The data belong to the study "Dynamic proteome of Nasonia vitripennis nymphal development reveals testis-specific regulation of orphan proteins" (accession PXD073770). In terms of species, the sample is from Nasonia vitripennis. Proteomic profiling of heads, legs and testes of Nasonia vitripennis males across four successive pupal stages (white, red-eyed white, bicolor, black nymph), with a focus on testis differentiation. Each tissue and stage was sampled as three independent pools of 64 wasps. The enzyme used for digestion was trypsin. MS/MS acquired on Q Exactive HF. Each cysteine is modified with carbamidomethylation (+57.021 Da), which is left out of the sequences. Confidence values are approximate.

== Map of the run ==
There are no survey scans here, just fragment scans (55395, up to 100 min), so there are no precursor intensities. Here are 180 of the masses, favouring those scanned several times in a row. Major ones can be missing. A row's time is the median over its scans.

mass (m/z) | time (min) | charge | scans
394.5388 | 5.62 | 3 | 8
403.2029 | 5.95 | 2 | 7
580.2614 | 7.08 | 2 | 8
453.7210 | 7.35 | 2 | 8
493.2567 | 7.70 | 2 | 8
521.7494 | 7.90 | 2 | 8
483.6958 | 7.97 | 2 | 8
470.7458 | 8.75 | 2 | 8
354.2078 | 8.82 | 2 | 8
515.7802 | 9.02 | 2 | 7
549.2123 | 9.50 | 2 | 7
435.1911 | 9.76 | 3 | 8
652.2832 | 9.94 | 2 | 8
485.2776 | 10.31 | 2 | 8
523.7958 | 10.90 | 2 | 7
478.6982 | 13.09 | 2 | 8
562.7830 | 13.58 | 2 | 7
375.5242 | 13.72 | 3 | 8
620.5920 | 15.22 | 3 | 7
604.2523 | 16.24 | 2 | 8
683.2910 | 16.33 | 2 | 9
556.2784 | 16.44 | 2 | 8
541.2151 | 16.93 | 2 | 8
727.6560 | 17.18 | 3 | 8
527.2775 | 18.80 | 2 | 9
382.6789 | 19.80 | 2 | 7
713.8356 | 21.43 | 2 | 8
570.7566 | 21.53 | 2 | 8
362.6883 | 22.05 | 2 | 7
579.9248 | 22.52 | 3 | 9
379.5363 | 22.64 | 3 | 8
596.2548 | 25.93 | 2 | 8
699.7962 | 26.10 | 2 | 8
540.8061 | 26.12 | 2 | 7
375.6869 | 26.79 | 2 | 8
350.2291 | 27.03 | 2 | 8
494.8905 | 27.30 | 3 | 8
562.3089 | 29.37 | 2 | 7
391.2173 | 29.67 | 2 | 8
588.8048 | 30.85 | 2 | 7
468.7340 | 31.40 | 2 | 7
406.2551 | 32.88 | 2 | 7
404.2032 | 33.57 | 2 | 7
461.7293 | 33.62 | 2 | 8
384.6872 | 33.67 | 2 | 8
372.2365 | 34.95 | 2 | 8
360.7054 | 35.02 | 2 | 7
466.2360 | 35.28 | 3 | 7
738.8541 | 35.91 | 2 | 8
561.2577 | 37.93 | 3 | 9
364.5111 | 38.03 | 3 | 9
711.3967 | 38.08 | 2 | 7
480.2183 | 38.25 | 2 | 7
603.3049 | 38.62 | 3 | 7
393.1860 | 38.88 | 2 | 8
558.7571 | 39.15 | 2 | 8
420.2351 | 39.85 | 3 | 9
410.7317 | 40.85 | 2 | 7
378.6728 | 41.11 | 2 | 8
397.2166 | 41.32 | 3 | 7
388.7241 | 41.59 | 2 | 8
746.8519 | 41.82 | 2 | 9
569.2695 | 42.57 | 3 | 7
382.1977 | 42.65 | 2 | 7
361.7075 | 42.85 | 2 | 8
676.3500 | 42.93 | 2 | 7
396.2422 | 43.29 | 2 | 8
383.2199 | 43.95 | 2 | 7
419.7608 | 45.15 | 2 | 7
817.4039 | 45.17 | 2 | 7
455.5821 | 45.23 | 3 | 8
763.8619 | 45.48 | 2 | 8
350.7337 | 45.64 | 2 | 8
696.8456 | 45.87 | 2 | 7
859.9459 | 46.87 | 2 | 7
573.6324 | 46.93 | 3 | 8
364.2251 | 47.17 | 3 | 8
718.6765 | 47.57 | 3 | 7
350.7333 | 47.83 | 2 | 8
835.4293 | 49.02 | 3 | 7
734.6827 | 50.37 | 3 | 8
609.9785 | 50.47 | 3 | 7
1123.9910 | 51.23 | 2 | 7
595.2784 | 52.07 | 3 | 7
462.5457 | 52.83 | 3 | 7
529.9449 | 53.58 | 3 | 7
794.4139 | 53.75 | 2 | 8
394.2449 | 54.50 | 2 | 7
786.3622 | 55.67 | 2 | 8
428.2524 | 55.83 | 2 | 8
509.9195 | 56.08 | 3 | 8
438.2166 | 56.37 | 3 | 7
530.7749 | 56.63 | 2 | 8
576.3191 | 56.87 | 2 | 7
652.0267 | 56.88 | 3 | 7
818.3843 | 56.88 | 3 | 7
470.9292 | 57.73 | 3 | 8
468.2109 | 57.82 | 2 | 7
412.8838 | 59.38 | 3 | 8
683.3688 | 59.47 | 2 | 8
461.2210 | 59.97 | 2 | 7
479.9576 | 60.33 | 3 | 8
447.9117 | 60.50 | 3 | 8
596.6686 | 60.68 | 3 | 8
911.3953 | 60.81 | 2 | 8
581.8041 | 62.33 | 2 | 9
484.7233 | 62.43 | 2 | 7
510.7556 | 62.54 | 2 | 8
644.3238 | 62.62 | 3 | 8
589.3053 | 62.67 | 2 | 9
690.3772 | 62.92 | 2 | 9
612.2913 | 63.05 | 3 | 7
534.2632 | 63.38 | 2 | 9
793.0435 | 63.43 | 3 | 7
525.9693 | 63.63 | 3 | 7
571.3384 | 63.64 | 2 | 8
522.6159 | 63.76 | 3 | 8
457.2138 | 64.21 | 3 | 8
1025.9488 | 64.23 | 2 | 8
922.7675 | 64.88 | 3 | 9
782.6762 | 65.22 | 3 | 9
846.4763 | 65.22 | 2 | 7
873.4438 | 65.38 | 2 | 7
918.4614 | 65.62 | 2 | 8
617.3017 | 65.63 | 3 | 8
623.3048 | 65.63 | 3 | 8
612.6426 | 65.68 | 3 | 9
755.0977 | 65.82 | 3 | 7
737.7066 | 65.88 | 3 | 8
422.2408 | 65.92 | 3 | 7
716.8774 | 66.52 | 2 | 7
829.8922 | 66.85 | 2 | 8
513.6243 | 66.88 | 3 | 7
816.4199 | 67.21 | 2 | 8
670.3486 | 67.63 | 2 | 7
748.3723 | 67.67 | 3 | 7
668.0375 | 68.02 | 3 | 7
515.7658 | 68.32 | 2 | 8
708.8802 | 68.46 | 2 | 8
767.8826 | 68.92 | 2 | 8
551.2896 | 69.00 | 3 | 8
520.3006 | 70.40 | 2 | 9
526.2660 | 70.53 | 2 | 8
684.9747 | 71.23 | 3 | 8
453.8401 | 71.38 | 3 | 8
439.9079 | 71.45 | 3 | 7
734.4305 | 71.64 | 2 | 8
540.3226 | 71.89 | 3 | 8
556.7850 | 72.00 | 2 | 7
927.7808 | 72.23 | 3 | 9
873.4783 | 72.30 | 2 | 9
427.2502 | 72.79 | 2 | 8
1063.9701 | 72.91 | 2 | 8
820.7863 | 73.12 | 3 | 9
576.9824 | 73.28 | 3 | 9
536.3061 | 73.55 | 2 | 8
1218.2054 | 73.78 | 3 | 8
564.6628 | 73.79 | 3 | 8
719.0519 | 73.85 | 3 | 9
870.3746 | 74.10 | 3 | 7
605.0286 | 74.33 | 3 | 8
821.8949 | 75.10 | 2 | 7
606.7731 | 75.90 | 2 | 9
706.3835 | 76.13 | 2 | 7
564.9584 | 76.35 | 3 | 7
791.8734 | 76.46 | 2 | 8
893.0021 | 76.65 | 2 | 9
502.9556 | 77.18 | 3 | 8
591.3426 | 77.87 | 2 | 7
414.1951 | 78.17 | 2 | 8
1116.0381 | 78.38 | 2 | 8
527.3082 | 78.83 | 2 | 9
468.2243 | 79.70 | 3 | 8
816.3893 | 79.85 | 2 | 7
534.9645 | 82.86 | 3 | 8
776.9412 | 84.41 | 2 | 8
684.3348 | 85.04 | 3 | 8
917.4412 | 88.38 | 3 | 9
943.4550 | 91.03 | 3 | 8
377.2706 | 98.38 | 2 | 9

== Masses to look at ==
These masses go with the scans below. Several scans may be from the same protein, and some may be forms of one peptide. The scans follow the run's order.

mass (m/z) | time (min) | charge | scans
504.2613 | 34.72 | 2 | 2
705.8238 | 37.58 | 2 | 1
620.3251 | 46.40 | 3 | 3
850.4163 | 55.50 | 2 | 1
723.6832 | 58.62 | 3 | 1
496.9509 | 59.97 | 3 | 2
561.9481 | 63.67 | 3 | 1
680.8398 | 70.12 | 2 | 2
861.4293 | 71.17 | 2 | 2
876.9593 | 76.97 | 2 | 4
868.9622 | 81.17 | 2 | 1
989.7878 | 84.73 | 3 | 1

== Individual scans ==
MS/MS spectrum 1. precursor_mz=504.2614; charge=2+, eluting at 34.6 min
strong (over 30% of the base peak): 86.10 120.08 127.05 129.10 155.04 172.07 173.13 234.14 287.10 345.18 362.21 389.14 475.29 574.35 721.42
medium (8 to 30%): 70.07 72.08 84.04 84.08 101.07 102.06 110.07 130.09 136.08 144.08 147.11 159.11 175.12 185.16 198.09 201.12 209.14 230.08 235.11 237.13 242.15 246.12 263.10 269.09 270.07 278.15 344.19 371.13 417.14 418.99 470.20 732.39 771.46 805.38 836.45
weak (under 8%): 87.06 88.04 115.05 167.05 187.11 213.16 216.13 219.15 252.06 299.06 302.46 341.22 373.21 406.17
Peak identities: 147.11 = y1 +K, 234.14 = y2 +S, 475.29 = y4 +IQ, 574.35 = y5 +V, 721.42 = y6 +F, 836.45 = y7 +D, 172.07 = b2 +GN, 287.10 = b3 +D, 129.10 = y1-H2O, 130.09 = y1-NH3, 216.13 = y2-H2O, 344.19 = y3-H2O, 345.18 = y3-NH3, 155.04 = b2-NH3, 269.09 = b3-H2O, 270.07 = b3-NH3, 417.14 = b4-NH3, 144.08 = a2, 185.16 = internal VI-CO, 213.16 = internal VI, 230.08 = internal ND, 235.11 = internal DF-CO, 242.15 = internal IQ, 263.10 = internal DF, 341.22 = internal VIQ, 72.08 = immonium V, 84.04 = immonium Q-NH3, 84.08 = immonium K-NH3, 86.10 = immonium L/I, 87.06 = immonium N, 88.04 = immonium D, 101.07 = immonium Q, 120.08 = immonium F
Sequence: GNDFVIQSK
Probability correct: 0.99

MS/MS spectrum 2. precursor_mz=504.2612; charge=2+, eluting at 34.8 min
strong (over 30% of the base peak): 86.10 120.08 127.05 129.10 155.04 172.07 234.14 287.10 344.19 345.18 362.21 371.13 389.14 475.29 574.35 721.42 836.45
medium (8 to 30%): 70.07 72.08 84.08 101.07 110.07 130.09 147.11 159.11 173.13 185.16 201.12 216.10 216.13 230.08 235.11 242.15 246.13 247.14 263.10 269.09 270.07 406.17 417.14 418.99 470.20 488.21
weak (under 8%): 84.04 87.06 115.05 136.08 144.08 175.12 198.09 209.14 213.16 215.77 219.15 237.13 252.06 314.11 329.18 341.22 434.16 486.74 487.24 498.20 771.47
Same precursor as scan 1 and at about the same time. Shared peaks include scan 1's b2, b3, y1, y2, y4, y5, y6 and y7.
Peak identities: 147.11 = y1 +K, 234.14 = y2 +S, 362.21 = y3 +Q, 475.29 = y4 +I, 574.35 = y5 +V, 721.42 = y6 +F, 836.45 = y7 +D, 172.07 = b2 +GN, 287.10 = b3 +D, 434.16 = b4 +F, 129.10 = y1-H2O, 130.09 = y1-NH3, 216.13 = y2-H2O, 344.19 = y3-H2O, 345.18 = y3-NH3, 155.04 = b2-NH3, 269.09 = b3-H2O, 270.07 = b3-NH3, 417.14 = b4-NH3, 144.08 = a2, 406.17 = a4, 185.16 = internal VI-CO, 198.09 = internal QS-H2O, 213.16 = internal VI, 216.10 = internal QS, 219.15 = internal FV-CO, 230.08 = internal ND, 235.11 = internal DF-CO, 242.15 = internal IQ, 247.14 = internal FV, 263.10 = internal DF, 329.18 = internal IQS, 341.22 = internal VIQ, 72.08 = immonium V, 84.04 = immonium Q-NH3, 84.08 = immonium K-NH3, 86.10 = immonium L/I, 87.06 = immonium N, 101.07 = immonium Q, 120.08 = immonium F
Sequence: GNDFVIQSK
Probability correct: 0.99

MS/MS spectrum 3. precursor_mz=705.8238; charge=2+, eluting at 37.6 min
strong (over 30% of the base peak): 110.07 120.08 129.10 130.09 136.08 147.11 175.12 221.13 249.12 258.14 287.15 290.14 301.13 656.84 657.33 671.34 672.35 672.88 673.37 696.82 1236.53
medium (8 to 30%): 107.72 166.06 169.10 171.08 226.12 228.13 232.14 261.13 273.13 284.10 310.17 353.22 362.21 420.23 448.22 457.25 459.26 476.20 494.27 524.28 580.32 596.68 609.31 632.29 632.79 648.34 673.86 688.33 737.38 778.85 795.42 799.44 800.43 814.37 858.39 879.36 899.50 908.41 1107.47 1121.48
Peak identities: no assignments
Sequence: no confident match

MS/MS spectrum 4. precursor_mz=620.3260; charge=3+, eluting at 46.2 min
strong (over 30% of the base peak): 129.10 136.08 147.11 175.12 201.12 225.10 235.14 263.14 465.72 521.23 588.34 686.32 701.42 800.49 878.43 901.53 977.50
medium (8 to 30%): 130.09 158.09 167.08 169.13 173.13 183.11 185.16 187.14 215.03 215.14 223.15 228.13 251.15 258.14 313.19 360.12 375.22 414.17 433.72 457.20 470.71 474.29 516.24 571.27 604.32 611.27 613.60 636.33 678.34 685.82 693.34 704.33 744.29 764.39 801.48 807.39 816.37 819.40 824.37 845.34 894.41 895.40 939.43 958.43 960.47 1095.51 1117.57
Peak identities: 147.11 = y1 +K, 375.22 = y3 +VE, 474.29 = y4 +V, 588.34 = y5 +N, 701.42 = y6 +L, 800.49 = y7 +V, 901.53 = y8 +T, 225.10 = b2 +SH, 744.29 = b6, 845.34 = b7 +T, 958.43 = b8 +L, 636.33 = b11++ +TVL, 693.34 = b12++ +N, 129.10 = y1-H2O, 130.09 = y1-NH3, 258.14 = y2-H2O, 414.17 = b7-H2O++, 470.71 = b8-H2O++, 521.23 = b9-H2O++, 571.27 = b10-NH3++, 313.19 = internal NVV
Sequence: SHM[+15.9949]KEDTLTVLNVVEK
Probability correct: 0.99

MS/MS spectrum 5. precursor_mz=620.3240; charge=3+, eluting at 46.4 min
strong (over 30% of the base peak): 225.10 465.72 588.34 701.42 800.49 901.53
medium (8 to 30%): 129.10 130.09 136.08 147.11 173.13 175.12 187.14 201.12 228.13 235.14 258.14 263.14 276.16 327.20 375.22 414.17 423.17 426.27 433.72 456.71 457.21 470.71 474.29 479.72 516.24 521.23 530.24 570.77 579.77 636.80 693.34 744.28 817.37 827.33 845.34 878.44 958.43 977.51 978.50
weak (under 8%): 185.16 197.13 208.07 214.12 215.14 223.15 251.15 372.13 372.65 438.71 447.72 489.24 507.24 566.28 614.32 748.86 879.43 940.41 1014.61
Same precursor as scan 4 and at about the same time. Shared peaks include scan 4's b12++, y1, y3, y4, y5, y6, y7 and y8.
Peak identities: 147.11 = y1 +K, 276.16 = y2 +E, 375.22 = y3 +V, 474.29 = y4 +V, 588.34 = y5 +N, 701.42 = y6 +L, 800.49 = y7 +V, 901.53 = y8 +T, 1014.61 = y9 +L, 225.10 = b2 +SH, 372.13 = b3 +M[+15.9949], 372.65 = b6++ +KED, 845.34 = b7 +T, 423.17 = b7++, 958.43 = b8 +L, 479.72 = b8++, 530.24 = b9++ +T, 579.77 = b10++ +V, 693.34 = b12++ +LN, 129.10 = y1-H2O, 130.09 = y1-NH3, 258.14 = y2-H2O, 827.33 = b7-H2O, 414.17 = b7-H2O++, 940.41 = b8-H2O, 470.71 = b8-H2O++, 521.23 = b9-H2O++, 570.77 = b10-H2O++, 614.32 = parent-H2O+++, 173.13 = internal TV-CO, 187.14 = internal TL-CO, 197.13 = internal TL-H2O, 201.12 = internal TV, 214.12 = internal NV, 215.14 = internal TL, 228.13 = internal LN, 327.20 = internal VLN, 426.27 = internal VLNV
Sequence: SHM[+15.9949]KEDTLTVLNVVEK
Probability correct: 0.99

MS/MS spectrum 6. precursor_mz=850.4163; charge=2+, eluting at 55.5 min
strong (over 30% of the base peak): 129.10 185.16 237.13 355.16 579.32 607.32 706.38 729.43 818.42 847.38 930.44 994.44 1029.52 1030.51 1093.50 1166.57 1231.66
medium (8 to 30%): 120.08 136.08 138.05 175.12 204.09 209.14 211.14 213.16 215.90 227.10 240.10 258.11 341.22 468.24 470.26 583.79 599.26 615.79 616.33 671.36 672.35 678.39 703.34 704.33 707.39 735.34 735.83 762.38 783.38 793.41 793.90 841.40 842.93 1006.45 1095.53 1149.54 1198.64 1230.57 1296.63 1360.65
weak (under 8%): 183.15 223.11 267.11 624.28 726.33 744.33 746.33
Peak identities: 175.12 = y1 +R, 599.26 = y4 +YM[+15.9949]N, 746.33 = y5 +F, 847.38 = y6 +T, 994.44 = y7 +F, 1093.50 = y8 +V, 1230.57 = y9 +H, 615.79 = y9++, 744.33 = y11++ +QE, 213.16 = b2 +LV, 341.22 = b3 +Q, 470.26 = b4 +E, 607.32 = b5 +H, 706.38 = b6 +V, 783.38 = y6-CH4SO, 930.44 = y7-CH4SO, 1029.52 = y8-CH4SO, 1166.57 = y9-CH4SO, 583.79 = y9-CH4SO++, 735.34 = y11-H2O++, 735.83 = y11-NH3++, 185.16 = a2, 579.32 = a5, 678.39 = a6, 818.42 = parent-CH4SO++, 841.40 = parent-H2O++, 120.08 = immonium F, 136.08 = immonium Y, 1030.51 = y8-CH4SO iso1
Sequence: LVQEHVFTFYM[+15.9949]NR
Probability correct: 0.99

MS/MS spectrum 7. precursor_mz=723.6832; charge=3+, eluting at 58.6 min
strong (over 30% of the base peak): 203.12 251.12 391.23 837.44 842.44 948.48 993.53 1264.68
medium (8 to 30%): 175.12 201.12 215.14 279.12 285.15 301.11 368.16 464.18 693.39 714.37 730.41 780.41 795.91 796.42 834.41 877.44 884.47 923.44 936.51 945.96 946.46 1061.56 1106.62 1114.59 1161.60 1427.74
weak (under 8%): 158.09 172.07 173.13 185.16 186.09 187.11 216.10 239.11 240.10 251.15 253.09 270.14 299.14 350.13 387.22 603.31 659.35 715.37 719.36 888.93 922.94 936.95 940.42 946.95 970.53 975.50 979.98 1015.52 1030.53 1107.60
Peak identities: 391.23 = y3 +PFK, 693.39 = y6 +SSK, 780.41 = y7 +S, 837.44 = y8 +G, 936.51 = y9 +V, 993.53 = y10 +G, 1106.62 = y11 +I, 1264.68 = y13 +GT, 1427.74 = y14 +Y, 714.37 = y14++, 795.91 = y15++ +Y, 888.93 = y17++ +GE, 945.96 = y18++ +N, 279.12 = b2 +FM, 936.95 = y18-H2O++, 251.12 = a2, 172.07 = internal NG, 215.14 = internal TI, 301.11 = internal NGE, 350.13 = internal GEY, 796.42 = y15++ iso1
Sequence: FMNGEYYGTIGVGSSSKPFK
Probability correct: 0.99
Likely co-fragmented peptide: ISSVLAM[+15.9949]GGNLIEK, 2+, precursor 724.40. Ions: 201.12 = b2, 387.22 = b4, 730.41 = y7, 877.44 = y8, 946.46 = b10, 948.48 = y9, 1061.56 = y10

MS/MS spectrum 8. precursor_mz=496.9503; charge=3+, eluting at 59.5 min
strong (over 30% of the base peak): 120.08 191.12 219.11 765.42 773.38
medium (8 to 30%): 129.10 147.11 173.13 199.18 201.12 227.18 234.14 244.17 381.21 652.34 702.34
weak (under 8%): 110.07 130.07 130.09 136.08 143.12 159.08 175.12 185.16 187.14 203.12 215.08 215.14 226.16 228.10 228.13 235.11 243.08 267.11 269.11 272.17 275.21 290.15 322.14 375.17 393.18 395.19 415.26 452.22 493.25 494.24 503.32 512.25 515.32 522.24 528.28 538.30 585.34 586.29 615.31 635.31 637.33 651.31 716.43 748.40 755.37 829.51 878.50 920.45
Peak identities: 147.11 = y1 +K, 275.21 = y2 +K, 503.32 = y4 +VE, 716.43 = y6 +NV, 829.51 = y7 +L, 415.26 = y7++, 515.32 = y9++ +TV, 129.10 = y1-H2O, 130.09 = y1-NH3
Sequence: EDTLTVLNVVEKK at M+1
Probability correct: 0.75

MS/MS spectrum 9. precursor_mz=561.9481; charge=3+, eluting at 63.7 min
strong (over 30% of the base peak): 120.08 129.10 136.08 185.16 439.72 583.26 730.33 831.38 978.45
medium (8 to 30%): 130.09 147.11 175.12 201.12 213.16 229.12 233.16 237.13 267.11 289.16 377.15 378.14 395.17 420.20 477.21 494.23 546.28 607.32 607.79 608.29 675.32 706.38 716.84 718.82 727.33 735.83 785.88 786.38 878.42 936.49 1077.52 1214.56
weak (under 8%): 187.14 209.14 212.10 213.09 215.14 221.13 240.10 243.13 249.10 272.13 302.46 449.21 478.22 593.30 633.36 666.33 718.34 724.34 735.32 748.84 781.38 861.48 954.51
Relative to scan 6, the neutral mass is about 16.00 Da lighter. The peaks in common include scan 6's b2, b5, b6 and y1. Shifted by that mass: that scan's y4 to 583.26, y5 to 730.33, y6 to 831.38, y7 to 978.45, y8 to 1077.52.
Peak identities: 175.12 = y1 +R, 289.16 = y2 +N, 420.20 = y3 +M, 583.26 = y4 +Y, 730.33 = y5 +F, 831.38 = y6 +T, 978.45 = y7 +F, 1077.52 = y8 +V, 1214.56 = y9 +H, 607.79 = y9++, 785.88 = y12++ +VQE, 213.16 = b2 +LV, 607.32 = b5 +QEH, 706.38 = b6 +V, 954.51 = b8 +FT, 272.13 = y2-NH3, 727.33 = y11-H2O++, 936.49 = b8-H2O, 185.16 = a2, 209.14 = internal HV-CO, 237.13 = internal HV, 249.10 = internal EH-H2O, 267.11 = internal EH, 377.15 = internal QEH-H2O, 395.17 = internal QEH, 494.23 = internal VQEH, 120.08 = immonium F, 136.08 = immonium Y, 608.29 = y9++ iso1, 786.38 = y12++ iso1
Sequence: LVQEHVFTFYMNR
Probability correct: 0.99

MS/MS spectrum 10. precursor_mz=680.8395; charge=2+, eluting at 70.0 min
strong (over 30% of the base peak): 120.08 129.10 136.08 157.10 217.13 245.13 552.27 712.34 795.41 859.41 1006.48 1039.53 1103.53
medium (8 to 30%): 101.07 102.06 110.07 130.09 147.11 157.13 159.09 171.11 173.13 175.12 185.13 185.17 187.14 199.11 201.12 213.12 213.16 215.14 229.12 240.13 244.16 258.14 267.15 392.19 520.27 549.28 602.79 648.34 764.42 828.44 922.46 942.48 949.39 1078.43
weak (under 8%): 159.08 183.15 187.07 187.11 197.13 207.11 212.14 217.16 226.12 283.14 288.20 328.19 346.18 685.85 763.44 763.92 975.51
Peak identities: 175.12 = y1 +R, 288.20 = y2 +I, 549.28 = y4 +NM[+15.9949], 712.34 = y5 +Y, 859.41 = y6 +F, 1006.48 = y7 +F, 1103.53 = y8 +P, 552.27 = y8++, 602.79 = y9++ +T, 157.10 = b2 +GV, 258.14 = b3 +T, 648.34 = y5-CH4SO, 795.41 = y6-CH4SO, 942.48 = y7-CH4SO, 1039.53 = y8-CH4SO, 520.27 = y8-CH4SO++, 240.13 = b3-H2O, 129.10 = a2, 171.11 = internal TP-CO, 173.13 = internal VT-CO, 199.11 = internal TP, 201.12 = internal VT, 217.13 = internal PF-CO, 245.13 = internal PF, 346.18 = internal TPF, 392.19 = internal PFF, 120.08 = immonium F, 136.08 = immonium Y
Sequence: GVTPFFYNM[+15.9949]IR
Probability correct: 0.99

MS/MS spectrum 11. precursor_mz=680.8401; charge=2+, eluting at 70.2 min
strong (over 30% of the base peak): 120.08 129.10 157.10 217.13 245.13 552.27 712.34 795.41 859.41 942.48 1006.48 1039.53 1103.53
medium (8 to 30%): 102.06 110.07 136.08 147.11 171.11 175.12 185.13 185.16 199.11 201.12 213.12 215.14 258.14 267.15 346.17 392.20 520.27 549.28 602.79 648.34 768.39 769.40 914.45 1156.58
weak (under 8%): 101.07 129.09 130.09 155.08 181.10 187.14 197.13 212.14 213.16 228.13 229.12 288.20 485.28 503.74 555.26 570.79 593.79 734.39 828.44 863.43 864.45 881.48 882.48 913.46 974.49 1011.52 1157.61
Same precursor as scan 10 and at about the same time. Shared peaks include scan 10's y2, y4, y5, y6, y7, y8, y8++ and y9++.
Peak identities: 175.12 = y1 +R, 288.20 = y2 +I, 549.28 = y4 +NM[+15.9949], 712.34 = y5 +Y, 859.41 = y6 +F, 1006.48 = y7 +F, 503.74 = y7++, 1103.53 = y8 +P, 552.27 = y8++, 602.79 = y9++ +T, 157.10 = b2 +GV, 258.14 = b3 +T, 485.28 = y4-CH4SO, 648.34 = y5-CH4SO, 795.41 = y6-CH4SO, 942.48 = y7-CH4SO, 1039.53 = y8-CH4SO, 520.27 = y8-CH4SO++, 570.79 = y9-CH4SO++, 593.79 = y9-H2O++, 129.10 = a2, 171.11 = internal TP-CO, 181.10 = internal TP-H2O, 199.11 = internal TP, 201.12 = internal VT, 217.13 = internal PF-CO, 245.13 = internal PF, 346.17 = internal TPF, 392.20 = internal PFF, 120.08 = immonium F, 136.08 = immonium Y
Sequence: GVTPFFYNM[+15.9949]IR
Probability correct: 0.99

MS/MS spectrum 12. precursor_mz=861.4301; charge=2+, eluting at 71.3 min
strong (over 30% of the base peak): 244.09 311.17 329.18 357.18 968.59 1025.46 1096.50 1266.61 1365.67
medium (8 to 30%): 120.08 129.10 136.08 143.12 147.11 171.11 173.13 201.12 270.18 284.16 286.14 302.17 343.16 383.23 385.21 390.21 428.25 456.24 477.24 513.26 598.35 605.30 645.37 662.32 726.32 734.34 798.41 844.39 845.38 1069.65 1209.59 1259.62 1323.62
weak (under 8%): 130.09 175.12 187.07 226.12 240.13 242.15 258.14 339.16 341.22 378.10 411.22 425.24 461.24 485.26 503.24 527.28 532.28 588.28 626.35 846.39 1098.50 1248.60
Peak identities: 147.11 = y1 +K, 390.21 = y3 +GW, 477.24 = y4 +S, 605.30 = y5 +Q, 1025.46 = y8 +YQE, 1096.50 = y9 +A, 1209.59 = y10 +L, 1266.61 = y11 +G, 1365.67 = y12 +V, 187.07 = b2 +AD, 244.09 = b3 +G, 357.18 = b4 +I, 456.24 = b5 +V, 513.26 = b6 +G, 626.35 = b7 +L, 129.10 = y1-H2O, 130.09 = y1-NH3, 588.28 = y5-NH3, 844.39 = y7-H2O, 845.38 = y7-NH3, 1248.60 = y11-H2O, 339.16 = b4-H2O, 329.18 = a4, 428.25 = a5, 598.35 = a7, 143.12 = internal GI-CO, 171.11 = internal GI, 242.15 = internal GLA, 270.18 = internal GIV, 286.14 = internal DGI, 341.22 = internal VGLA, 385.21 = internal DGIV, 136.08 = immonium Y
Sequence: ADGIVGLAYQEQSGWK
Probability correct: 0.99

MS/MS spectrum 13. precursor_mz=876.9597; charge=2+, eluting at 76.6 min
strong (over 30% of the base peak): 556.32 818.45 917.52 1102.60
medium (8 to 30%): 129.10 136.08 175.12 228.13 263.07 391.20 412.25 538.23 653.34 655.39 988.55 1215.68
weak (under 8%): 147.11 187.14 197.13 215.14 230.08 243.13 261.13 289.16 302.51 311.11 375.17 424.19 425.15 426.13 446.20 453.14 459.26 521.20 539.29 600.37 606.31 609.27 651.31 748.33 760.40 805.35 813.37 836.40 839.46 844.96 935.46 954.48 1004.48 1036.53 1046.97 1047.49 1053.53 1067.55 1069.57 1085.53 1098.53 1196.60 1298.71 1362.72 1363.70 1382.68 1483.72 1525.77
Peak identities: 175.12 = y1 +R, 289.16 = y2 +N, 459.26 = y4 +GI, 556.32 = y5 +P, 655.39 = y6 +V, 818.45 = y7 +Y, 917.52 = y8 +V, 988.55 = y9 +A, 1102.60 = y10 +N, 1215.68 = y11 +L, 1362.72 = y12 +M[+15.9949], 1525.77 = y13 +Y, 228.13 = b2 +LN, 391.20 = b3 +Y, 538.23 = b4 +M[+15.9949], 651.31 = b5 +L, 836.40 = b7 +NA, 935.46 = b8 +V, 1098.53 = b9 +Y, 539.29 = y5-NH3, 521.20 = b4-NH3, 748.33 = b6-NH3, 844.96 = parent-CH4SO++, 197.13 = internal VP, 261.13 = internal M[+15.9949]L, 311.11 = internal YM[+15.9949], 375.17 = internal M[+15.9949]LN, 424.19 = internal YM[+15.9949]L, 425.15 = internal NYM[+15.9949], 446.20 = internal M[+15.9949]LNA, 136.08 = immonium Y
Sequence: LNYM[+15.9949]LNAVYVPGINR
Probability correct: 0.99

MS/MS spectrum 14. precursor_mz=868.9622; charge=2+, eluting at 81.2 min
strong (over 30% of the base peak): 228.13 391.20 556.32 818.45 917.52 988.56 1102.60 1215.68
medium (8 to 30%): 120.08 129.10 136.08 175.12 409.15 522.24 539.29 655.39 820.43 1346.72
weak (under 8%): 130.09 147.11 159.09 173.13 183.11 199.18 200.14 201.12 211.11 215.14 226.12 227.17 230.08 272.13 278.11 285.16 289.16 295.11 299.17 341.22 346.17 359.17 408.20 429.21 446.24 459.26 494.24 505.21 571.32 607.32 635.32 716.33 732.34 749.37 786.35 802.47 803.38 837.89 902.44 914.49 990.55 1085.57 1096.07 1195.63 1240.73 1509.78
Compared with scan 13, this peptide measures about 15.99 Da lighter. Shared peaks include scan 13's y4, y5, y6, y7, y8, y9, y10 and y11. Shifted by that mass: scan 13's b4 to 522.24, b5 to 635.32, y12 to 1346.72, y13 to 1509.78.
Peak identities: 175.12 = y1 +R, 289.16 = y2 +N, 459.26 = y4 +GI, 556.32 = y5 +P, 655.39 = y6 +V, 818.45 = y7 +Y, 917.52 = y8 +V, 988.56 = y9 +A, 1102.60 = y10 +N, 1215.68 = y11 +L, 1346.72 = y12 +M, 1509.78 = y13 +Y, 228.13 = b2 +LN, 391.20 = b3 +Y, 522.24 = b4 +M, 635.32 = b5 +L, 749.37 = b6 +N, 272.13 = y2-NH3, 539.29 = y5-NH3, 1085.57 = y10-NH3, 211.11 = b2-NH3, 505.21 = b4-NH3, 732.34 = b6-NH3, 803.38 = b7-NH3, 902.44 = b8-NH3, 200.14 = a2, 494.24 = a4, 607.32 = a5, 278.11 = internal NY, 285.16 = internal NAV, 295.11 = internal YM, 299.17 = internal LNA, 359.17 = internal MLN, 408.20 = internal YML, 409.15 = internal NYM, 136.08 = immonium Y
Sequence: LNYMLNAVYVPGINR
Probability correct: 0.99

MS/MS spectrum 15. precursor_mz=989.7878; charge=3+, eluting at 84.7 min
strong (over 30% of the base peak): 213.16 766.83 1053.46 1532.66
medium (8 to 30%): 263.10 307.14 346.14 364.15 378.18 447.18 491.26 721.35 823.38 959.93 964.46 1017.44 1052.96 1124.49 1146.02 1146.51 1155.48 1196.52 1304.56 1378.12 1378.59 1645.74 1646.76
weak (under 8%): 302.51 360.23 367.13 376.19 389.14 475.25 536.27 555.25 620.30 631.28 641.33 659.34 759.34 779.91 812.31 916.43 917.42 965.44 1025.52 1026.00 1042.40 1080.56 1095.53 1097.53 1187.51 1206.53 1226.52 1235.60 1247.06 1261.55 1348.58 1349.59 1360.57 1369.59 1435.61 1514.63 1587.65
Peak identities: 307.14 = y2 +CK, 378.18 = y3 +A, 491.26 = y4 +I, 620.30 = y5 +E, 721.35 = y6 +T, 964.46 = y8 +GW, 1124.49 = y9 +C, 1261.55 = y10 +H, 631.28 = y10++, 1348.58 = y11 +S, 1435.61 = y12 +S, 1532.66 = y13 +P, 766.83 = y13++, 1645.74 = y14 +L, 823.38 = y14++, 916.43 = y15++ +W, 959.93 = y16++ +S, 1017.44 = y17++ +D, 1052.96 = y18++ +A, 1146.02 = y19++ +W, 1196.52 = y20++ +T, 1247.06 = y21++ +T, 1304.56 = y22++ +D, 1378.12 = y23++ +F, 213.16 = b2 +VI, 360.23 = b3 +F, 475.25 = b4 +D, 1514.63 = y13-H2O, 1187.51 = y20-H2O++, 1369.59 = y23-NH3++, 659.34 = b6-H2O, 263.10 = internal FD, 346.14 = internal FDT-H2O, 364.15 = internal FDT, 376.19 = internal IFD, 389.14 = internal DSW, 1053.46 = y18++ iso1
Sequence: VIFDTTWADSWLPSSHCGWTEIACK
Probability correct: 0.99

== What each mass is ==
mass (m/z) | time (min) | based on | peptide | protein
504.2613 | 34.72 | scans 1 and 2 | GNDFVIQSK | Peptidase A1 domain-containing protein (A0A7M7G666)
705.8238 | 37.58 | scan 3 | not assigned | -
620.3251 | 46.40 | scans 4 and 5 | SHM[+15.9949]KEDTLTVLNVVEK | Peptidase A1 domain-containing protein (A0A7M7G666)
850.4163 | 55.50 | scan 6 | LVQEHVFTFYM[+15.9949]NR | Peptidase A1 domain-containing protein (A0A7M7G666)
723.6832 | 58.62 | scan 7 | FMNGEYYGTIGVGSSSKPFK | Peptidase A1 domain-containing protein (A0A7M7G666)
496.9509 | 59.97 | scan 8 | EDTLTVLNVVEKK at M+1 (uncertain) | Peptidase A1 domain-containing protein (A0A7M7G666), if the peptide is right
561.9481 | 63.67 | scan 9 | LVQEHVFTFYMNR | Peptidase A1 domain-containing protein (A0A7M7G666)
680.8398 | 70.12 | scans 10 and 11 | GVTPFFYNM[+15.9949]IR | Peptidase A1 domain-containing protein (A0A7M7G666)
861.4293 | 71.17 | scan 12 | ADGIVGLAYQEQSGWK | Peptidase A1 domain-containing protein (A0A7M7G666)
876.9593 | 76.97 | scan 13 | LNYM[+15.9949]LNAVYVPGINR | Peptidase A1 domain-containing protein (A0A7M7G666)
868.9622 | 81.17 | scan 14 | LNYMLNAVYVPGINR | Peptidase A1 domain-containing protein (A0A7M7G666)
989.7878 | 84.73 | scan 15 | VIFDTTWADSWLPSSHCGWTEIACK | Peptidase A1 domain-containing protein (A0A7M7G666)

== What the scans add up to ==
- Scans 1, 2, 4, 5, 6, 7, 9, 10, 11, 12, 13, 14 and 15: 8 peptides of Peptidase A1 domain-containing protein (100116333, A0A7M7G666). These scans cover residues 60-104, 170-196, 199-211, 229-244, 290-304 and 324-332 of its 389 residues. Scan 8 may belong here too.